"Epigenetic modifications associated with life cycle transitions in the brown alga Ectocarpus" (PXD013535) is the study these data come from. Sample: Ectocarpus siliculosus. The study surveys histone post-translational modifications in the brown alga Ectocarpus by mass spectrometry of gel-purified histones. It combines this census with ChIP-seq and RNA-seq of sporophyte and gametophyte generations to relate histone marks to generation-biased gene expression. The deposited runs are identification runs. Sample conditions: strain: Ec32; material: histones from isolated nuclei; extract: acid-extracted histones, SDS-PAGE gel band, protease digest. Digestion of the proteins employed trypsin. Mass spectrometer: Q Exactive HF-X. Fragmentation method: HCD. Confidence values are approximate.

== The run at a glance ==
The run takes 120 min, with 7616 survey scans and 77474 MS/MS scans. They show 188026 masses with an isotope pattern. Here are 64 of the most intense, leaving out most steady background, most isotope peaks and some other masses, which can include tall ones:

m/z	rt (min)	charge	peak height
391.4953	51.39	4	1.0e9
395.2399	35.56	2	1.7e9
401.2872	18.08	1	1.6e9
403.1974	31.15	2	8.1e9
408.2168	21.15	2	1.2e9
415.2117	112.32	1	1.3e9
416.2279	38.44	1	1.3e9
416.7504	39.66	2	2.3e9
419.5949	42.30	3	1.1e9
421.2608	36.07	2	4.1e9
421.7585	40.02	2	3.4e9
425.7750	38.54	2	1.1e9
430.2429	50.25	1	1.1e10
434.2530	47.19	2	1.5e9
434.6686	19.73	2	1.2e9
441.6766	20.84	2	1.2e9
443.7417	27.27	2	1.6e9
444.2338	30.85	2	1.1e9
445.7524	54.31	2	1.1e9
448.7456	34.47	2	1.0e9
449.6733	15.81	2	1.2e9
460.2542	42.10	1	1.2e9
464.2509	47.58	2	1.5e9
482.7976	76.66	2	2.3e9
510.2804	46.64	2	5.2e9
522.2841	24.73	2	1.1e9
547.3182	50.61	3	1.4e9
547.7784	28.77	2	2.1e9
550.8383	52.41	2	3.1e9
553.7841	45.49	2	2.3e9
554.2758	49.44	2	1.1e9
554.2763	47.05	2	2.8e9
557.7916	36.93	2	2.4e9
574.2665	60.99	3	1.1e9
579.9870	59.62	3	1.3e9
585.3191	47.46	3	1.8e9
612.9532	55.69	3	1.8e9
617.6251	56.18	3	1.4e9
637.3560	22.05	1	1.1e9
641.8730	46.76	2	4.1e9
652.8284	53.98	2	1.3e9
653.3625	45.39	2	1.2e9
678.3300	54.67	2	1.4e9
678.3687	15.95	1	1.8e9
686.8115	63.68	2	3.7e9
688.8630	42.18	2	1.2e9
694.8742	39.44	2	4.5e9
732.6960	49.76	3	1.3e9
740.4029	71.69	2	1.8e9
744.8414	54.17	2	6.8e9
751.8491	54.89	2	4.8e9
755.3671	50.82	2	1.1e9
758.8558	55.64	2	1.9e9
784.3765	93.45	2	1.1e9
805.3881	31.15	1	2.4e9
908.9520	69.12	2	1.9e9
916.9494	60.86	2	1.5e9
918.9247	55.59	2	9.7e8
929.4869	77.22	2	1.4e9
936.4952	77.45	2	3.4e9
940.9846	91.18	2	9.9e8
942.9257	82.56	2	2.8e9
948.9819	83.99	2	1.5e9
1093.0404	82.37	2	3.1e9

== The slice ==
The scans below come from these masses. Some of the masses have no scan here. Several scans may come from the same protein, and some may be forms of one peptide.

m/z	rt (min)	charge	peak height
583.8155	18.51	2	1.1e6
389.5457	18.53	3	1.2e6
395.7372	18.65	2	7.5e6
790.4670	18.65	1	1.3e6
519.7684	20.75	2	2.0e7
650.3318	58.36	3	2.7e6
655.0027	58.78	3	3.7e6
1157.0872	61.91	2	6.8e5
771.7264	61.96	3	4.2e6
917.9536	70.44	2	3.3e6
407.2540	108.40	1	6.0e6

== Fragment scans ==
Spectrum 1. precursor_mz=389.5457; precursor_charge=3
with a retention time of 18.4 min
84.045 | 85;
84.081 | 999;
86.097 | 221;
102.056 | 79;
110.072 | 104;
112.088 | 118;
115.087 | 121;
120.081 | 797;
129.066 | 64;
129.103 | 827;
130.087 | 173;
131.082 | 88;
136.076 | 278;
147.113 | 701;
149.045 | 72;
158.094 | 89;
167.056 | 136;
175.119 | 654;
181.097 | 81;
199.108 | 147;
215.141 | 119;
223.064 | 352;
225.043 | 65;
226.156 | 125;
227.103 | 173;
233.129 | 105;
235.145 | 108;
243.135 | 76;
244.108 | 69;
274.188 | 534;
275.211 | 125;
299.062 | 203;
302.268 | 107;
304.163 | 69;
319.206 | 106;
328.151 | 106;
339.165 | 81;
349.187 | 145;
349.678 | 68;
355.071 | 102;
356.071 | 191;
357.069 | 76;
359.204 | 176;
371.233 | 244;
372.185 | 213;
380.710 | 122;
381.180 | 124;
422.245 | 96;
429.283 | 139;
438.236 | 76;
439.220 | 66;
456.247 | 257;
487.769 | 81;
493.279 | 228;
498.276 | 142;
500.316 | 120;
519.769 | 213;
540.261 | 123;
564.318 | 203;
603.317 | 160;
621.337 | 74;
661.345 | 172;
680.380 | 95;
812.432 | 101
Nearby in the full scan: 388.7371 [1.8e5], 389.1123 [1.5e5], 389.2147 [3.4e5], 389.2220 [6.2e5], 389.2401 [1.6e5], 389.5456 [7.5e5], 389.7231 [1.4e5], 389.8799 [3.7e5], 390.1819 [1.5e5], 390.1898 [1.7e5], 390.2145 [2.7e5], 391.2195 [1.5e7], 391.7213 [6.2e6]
Fragment assignments: E-H2O immonium = 84.045, K-NH3 immonium = 84.081, E immonium = 102.056, F immonium = 120.081, y1-H2O = 129.103, y1-NH3 = 130.087, y1 = 147.113, b2 = 226.156, y2 = 275.211, PET internal = 328.151, y3 = 422.245, y4-CH4SO = 429.283, b4-H2O = 438.236, b4-NH3 = 439.220, b4 = 456.247, y9-CH4SO(2+) = 487.769, y4 = 493.279, y9(2+) = 519.769, y5 = 564.318, b5 = 603.317, y7 = 812.432
Peptide call: KPETFAAM(ox)KK
Confidence in the match: 99%
Protein: Immunophilin (Esi_0355_0021, D7FZ58)

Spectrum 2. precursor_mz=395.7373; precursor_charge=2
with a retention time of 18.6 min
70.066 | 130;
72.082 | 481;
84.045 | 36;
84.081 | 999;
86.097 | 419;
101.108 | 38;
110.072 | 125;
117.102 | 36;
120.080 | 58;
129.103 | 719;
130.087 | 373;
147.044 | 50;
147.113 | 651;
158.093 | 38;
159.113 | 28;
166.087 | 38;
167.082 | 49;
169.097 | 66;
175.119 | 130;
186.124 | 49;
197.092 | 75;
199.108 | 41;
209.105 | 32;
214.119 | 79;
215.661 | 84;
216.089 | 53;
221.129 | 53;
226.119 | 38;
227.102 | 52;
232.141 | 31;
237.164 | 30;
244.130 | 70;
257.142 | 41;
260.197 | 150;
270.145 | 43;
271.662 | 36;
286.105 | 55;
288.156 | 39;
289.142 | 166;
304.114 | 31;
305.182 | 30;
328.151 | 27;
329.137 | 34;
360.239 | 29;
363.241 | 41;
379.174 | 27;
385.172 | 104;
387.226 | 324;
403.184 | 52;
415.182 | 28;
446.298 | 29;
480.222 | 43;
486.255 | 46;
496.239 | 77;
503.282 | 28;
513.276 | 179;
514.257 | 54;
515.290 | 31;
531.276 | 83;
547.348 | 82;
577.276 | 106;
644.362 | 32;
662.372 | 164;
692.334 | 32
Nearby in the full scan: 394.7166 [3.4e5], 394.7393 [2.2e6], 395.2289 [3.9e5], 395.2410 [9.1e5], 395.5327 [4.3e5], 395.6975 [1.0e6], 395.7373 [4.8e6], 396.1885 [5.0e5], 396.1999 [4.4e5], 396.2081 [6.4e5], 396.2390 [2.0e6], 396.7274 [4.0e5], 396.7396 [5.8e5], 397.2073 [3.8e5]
Fragment assignments: V immonium = 72.082, K-NH3 immonium = 84.081, L/I immonium = 86.097, a1 = 101.108, y1-H2O = 129.103, y1-NH3 = 130.087, y1 = 147.113, b2-H2O = 226.119, b2-NH3 = 227.102, b2 = 244.130, y2 = 260.197, TSV-H2O internal = 270.145, DTS-H2O internal = 286.105, TSV internal = 288.156, DTS internal = 304.114, b3-NH3 = 328.151, p-NH3(2+) = 387.226, DTSV internal = 403.184, b4-NH3 = 415.182, y4 = 446.298, a5 = 503.282, b5 = 531.276, y5 = 547.348, b6 = 644.362, y6 = 662.372
Peptide call: KDTSVIK
Confidence in the match: 99%
Protein: Immunophilin (Esi_0355_0021, D7FZ58)

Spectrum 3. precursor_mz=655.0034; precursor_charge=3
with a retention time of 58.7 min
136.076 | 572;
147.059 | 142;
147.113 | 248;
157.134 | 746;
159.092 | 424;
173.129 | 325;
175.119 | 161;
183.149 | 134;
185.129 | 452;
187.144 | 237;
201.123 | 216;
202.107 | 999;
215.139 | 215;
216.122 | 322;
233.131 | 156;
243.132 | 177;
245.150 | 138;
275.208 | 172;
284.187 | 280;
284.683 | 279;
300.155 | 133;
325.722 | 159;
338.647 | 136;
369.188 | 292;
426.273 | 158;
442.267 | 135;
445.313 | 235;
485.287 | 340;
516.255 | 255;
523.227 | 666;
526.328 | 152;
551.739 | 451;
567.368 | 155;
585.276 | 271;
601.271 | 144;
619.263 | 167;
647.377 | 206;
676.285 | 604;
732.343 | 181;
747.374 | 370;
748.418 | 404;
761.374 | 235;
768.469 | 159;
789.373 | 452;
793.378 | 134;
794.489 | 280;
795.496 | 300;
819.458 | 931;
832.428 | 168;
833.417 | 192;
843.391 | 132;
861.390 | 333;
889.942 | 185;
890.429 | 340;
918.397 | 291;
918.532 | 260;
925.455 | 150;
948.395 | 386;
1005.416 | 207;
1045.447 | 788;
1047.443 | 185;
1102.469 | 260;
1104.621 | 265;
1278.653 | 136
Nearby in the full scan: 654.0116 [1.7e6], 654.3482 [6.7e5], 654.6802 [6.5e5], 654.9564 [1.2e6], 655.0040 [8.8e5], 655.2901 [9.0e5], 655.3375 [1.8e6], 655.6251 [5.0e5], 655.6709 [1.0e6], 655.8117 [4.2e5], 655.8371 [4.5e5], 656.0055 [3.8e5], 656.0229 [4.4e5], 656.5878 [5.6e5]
Fragment assignments: y1 = 147.113, a2 = 157.134, W immonium = 159.092, b2 = 185.129, y2 = 275.208, b3 = 300.155, y4 = 445.313, y6 = 647.377, y14(2+) = 747.374, y7 = 748.418, y8 = 819.458, y16(2+) = 832.428, y17(2+) = 889.942, y9 = 918.532, y18(2+) = 925.455, y11 = 1278.653
Peptide call: LADGLGGTC(pam)WVATSDGLKK
Confidence in the match: 75%
Protein: Immunophilin (Esi_0355_0021, D7FZ58), if the peptide is right

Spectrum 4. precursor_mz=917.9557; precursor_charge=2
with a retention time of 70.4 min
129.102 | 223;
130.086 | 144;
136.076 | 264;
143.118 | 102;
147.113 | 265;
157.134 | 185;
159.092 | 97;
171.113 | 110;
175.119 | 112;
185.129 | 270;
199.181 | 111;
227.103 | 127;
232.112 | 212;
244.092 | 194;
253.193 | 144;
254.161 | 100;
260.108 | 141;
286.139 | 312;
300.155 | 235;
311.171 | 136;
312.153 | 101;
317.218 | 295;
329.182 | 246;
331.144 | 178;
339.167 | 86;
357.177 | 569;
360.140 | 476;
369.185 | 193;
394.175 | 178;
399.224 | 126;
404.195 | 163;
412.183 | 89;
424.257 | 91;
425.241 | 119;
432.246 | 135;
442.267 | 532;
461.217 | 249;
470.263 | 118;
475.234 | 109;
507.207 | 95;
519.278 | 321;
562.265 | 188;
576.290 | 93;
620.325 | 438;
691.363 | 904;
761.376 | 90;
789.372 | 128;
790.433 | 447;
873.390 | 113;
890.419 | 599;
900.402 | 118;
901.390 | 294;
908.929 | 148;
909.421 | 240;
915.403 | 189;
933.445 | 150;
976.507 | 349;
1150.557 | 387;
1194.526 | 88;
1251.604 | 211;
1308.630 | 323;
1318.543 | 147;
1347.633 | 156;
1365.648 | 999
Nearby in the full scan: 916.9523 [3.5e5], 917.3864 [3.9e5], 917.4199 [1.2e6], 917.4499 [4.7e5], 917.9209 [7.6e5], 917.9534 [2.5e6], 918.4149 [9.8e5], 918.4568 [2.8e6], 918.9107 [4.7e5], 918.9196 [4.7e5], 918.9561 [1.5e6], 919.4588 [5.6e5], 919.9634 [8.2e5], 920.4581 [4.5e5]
Fragment assignments: y1-H2O = 129.102, y1-NH3 = 130.086, GL-CO internal = 143.118, y1 = 147.113, a2 = 157.134, W immonium = 159.092, GL internal = 171.113, b2 = 185.129, ADG internal = 244.092, DGL internal = 286.139, b3 = 300.155, y3 = 317.218, a4 = 329.182, b4-H2O = 339.167, b4 = 357.177, y4 = 432.246, a5 = 442.267, b5 = 470.263, y5 = 519.278, y6 = 620.325, y7 = 691.363, y8 = 790.433, y9 = 976.507, y10 = 1150.557, y11 = 1251.604, y12 = 1308.630, y13-H2O = 1347.633, y13 = 1365.648
Peptide call: LADGLGGTC(pam)WVATSDGLK
Confidence in the match: 90%
Protein: Immunophilin (Esi_0355_0021, D7FZ58)

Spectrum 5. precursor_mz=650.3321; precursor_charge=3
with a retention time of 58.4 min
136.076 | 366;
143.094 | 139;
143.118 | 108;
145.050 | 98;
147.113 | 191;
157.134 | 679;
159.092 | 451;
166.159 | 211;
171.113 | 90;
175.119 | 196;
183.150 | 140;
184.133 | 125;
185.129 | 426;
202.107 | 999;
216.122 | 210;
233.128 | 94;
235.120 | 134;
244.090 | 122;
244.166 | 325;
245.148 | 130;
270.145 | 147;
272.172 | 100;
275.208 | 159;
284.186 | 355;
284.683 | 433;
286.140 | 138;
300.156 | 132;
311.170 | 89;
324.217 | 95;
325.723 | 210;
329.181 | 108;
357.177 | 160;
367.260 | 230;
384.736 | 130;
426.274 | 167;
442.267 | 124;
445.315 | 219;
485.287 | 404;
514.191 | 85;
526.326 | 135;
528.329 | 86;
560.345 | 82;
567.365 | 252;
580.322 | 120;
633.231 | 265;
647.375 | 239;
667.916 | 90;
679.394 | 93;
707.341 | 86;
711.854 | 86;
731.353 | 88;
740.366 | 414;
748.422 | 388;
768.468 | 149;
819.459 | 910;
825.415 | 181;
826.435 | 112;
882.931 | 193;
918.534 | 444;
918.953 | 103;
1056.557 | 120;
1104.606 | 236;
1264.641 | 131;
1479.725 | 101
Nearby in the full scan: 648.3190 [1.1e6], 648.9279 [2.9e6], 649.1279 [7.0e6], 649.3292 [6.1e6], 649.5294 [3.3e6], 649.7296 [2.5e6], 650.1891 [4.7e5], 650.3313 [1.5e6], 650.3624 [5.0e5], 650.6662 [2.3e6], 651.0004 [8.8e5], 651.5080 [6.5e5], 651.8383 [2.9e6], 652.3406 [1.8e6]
Relative to scan 4, this peptide measures about 114.08 Da heavier. The peaks in common include that scan's b2, b3, b4 and y1. Shifted by that mass: scan 4's y10 to 1264.641 (y11 here), y13 to 1479.725 (y14 here).
Fragment assignments: GL-CO internal = 143.118, y1 = 147.113, a2 = 157.134, W immonium = 159.092, GL internal = 171.113, b2 = 185.129, y2 = 275.208, DGL internal = 286.140, b3 = 300.156, a4 = 329.181, b4 = 357.177, y4 = 445.315, y5 = 560.345, y6 = 647.375, y13(2+) = 711.854, y14-H2O(2+) = 731.353, y14(2+) = 740.366, y7 = 748.422, y8 = 819.459, y16(2+) = 825.415, y17(2+) = 882.931, y9 = 918.534, y10 = 1104.606, y11 = 1264.641, y14 = 1479.725
Peptide call: LADGLGGTC(cam)WVATSDGLKK
Confidence in the match: 99%
Protein: Immunophilin (Esi_0355_0021, D7FZ58)

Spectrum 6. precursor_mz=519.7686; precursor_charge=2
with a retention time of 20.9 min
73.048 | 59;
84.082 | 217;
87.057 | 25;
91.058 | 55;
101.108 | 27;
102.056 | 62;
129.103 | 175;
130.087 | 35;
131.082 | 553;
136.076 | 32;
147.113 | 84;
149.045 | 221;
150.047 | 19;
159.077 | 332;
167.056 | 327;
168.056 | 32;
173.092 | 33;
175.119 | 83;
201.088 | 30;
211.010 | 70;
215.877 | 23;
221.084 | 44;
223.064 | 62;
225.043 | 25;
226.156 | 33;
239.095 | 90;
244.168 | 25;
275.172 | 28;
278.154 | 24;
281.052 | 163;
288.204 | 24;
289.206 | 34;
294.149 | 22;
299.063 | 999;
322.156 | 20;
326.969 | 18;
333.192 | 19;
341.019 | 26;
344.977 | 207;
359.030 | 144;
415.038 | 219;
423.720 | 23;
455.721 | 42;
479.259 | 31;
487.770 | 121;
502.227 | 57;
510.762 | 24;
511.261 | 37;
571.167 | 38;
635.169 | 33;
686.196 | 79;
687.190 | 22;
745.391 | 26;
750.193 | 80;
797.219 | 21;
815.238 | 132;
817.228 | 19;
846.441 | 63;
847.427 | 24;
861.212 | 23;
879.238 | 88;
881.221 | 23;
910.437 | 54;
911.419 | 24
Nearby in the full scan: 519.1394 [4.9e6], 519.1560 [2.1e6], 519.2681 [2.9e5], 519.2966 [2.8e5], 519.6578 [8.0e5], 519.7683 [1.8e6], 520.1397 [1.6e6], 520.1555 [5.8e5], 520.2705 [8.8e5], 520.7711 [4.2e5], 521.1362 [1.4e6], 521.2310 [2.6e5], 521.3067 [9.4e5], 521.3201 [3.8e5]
Relative to scan 1, this peptide measures about 128.09 Da lighter. Shared peaks include that scan's b2 and y1. Shifted by that mass, divided by the ion's charge: scan 1's y3 to 294.149 (y2 here), y9(2+) to 455.721 (y8(2+) here).
Fragment assignments: K-NH3 immonium = 84.082, a1 = 101.108, E immonium = 102.056, y1-H2O = 129.103, y1-NH3 = 130.087, y1 = 147.113, b2 = 226.156, y2 = 294.149, y8-CH4SO(2+) = 423.720, y8(2+) = 455.721, p-CH4SO(2+) = 487.770, p-H2O(2+) = 510.762, p-NH3(2+) = 511.261, b7 = 745.391, y8-CH4SO = 846.441, y8 = 910.437
Peptide call: KPETFAAM(ox)K
Confidence in the match: 90%
Protein: Immunophilin (Esi_0355_0021, D7FZ58)

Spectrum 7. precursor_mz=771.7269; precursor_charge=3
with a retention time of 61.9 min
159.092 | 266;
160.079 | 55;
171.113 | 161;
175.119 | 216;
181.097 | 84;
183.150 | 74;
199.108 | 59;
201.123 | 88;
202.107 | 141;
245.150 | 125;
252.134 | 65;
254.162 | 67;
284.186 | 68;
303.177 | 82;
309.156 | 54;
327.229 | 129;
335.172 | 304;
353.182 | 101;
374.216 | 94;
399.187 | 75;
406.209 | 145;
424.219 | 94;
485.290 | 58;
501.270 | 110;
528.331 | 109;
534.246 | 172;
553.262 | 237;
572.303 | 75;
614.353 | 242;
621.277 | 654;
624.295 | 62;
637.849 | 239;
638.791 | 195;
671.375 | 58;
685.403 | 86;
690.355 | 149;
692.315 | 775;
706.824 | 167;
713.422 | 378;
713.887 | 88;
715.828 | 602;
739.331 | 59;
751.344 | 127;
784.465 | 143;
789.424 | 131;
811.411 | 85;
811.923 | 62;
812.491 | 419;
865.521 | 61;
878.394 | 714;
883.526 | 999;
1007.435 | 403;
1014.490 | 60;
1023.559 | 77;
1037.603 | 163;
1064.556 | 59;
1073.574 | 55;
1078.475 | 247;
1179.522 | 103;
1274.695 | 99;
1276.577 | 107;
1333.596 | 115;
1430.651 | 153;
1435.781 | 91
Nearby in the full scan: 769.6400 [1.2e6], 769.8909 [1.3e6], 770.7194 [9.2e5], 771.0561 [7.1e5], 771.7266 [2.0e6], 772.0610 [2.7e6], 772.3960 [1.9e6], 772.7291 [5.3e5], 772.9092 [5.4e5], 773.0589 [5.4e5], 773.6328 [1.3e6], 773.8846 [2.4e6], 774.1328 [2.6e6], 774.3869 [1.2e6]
Fragment assignments: W immonium = 159.092, VA internal = 171.113, y1 = 175.119, PT-H2O internal = 181.097, PT internal = 199.108, TV internal = 201.123, PGP internal = 252.134, y2 = 303.177, PGPT internal = 353.182, y3 = 374.216, PTAE internal = 399.187, PGPTA internal = 424.219, b5 = 501.270, y4 = 534.246, PGPTAE internal = 553.262, b6 = 614.353, y5 = 621.277, y11(2+) = 638.791, y6 = 692.315, y13-H2O(2+) = 706.824, b7 = 713.422, y13(2+) = 715.828, y14(2+) = 751.344, b8 = 812.491, b9-H2O = 865.521, y7 = 878.394, b9 = 883.526, y8 = 1007.435, b11 = 1037.603, y9 = 1078.475, y10 = 1179.522, y11 = 1276.577, y12 = 1333.596, y13 = 1430.651, b15 = 1435.781
Peptide call: KGDTVIVVAPGPTAEWASC(cam)AQR
Confidence in the match: 99%
Protein: Immunophilin (Esi_0355_0021, D7FZ58)

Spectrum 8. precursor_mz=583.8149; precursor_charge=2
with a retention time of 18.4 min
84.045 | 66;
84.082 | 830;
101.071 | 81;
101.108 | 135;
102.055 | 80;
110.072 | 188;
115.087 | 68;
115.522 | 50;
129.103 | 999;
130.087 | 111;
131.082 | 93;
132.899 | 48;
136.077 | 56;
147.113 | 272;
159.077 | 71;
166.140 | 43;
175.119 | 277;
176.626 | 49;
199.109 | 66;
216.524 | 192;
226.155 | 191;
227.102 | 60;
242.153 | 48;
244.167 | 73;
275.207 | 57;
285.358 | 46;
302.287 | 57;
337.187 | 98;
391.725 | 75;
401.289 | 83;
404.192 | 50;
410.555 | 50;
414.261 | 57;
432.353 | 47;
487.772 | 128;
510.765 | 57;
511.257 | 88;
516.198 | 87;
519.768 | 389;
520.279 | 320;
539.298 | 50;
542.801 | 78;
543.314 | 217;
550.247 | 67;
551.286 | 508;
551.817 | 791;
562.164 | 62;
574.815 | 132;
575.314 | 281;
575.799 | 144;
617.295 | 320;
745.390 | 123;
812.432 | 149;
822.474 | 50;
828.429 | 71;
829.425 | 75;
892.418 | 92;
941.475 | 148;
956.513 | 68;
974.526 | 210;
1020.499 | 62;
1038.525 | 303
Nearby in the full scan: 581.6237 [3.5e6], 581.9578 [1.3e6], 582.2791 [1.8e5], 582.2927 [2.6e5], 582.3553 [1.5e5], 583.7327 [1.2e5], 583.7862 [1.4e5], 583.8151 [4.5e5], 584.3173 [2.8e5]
Same neutral mass as scan 1, in a different charge state and at about the same time. Shared peaks include that scan's b2, y1, y2, y7 and y9(2+).
Fragment assignments: E-H2O immonium = 84.045, K-NH3 immonium = 84.082, a1 = 101.108, E immonium = 102.055, y1-H2O = 129.103, y1-NH3 = 130.087, y1 = 147.113, b2 = 226.155, y2 = 275.207, b3-H2O = 337.187, y9-CH4SO(2+) = 487.772, b9(2+) = 510.765, y9-NH3(2+) = 511.257, y9(2+) = 519.768, p-CH4SO(2+) = 551.817, p-H2O(2+) = 574.815, PETFAA internal = 617.295, b7 = 745.390, y7 = 812.432, b8-CH4SO = 828.429, b8-CH4SO+i = 829.425, b8 = 892.418, y8 = 941.475, b9-CH4SO = 956.513, y9-CH4SO = 974.526, y9 = 1038.525
Peptide call: KPETFAAM(ox)KK
Confidence in the match: 99%
Protein: Immunophilin (Esi_0355_0021, D7FZ58)

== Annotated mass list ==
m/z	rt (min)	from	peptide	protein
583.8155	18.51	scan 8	KPETFAAM(ox)KK	Immunophilin (D7FZ58)
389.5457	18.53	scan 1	KPETFAAM(ox)KK	Immunophilin (D7FZ58)
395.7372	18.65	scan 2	KDTSVIK	Immunophilin (D7FZ58)
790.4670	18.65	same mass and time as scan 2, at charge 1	KDTSVIK	Immunophilin (D7FZ58)
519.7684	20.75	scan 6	KPETFAAM(ox)K	Immunophilin (D7FZ58)
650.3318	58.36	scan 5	LADGLGGTC(cam)WVATSDGLKK	Immunophilin (D7FZ58)
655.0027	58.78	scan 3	LADGLGGTC(pam)WVATSDGLKK (uncertain)	Immunophilin (D7FZ58), if the peptide is right
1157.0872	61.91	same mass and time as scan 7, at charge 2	KGDTVIVVAPGPTAEWASC(cam)AQR	Immunophilin (D7FZ58)
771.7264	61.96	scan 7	KGDTVIVVAPGPTAEWASC(cam)AQR	Immunophilin (D7FZ58)
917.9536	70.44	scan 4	LADGLGGTC(pam)WVATSDGLK	Immunophilin (D7FZ58)
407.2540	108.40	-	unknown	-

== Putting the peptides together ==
- Scans 1, 2, 4, 5, 6, 7 and 8: 6 peptides of Immunophilin (Esi_0355_0021, D7FZ58). These scans cover residues 146-170 and 182-212 of its 315 residues. Scan 3 may belong here too.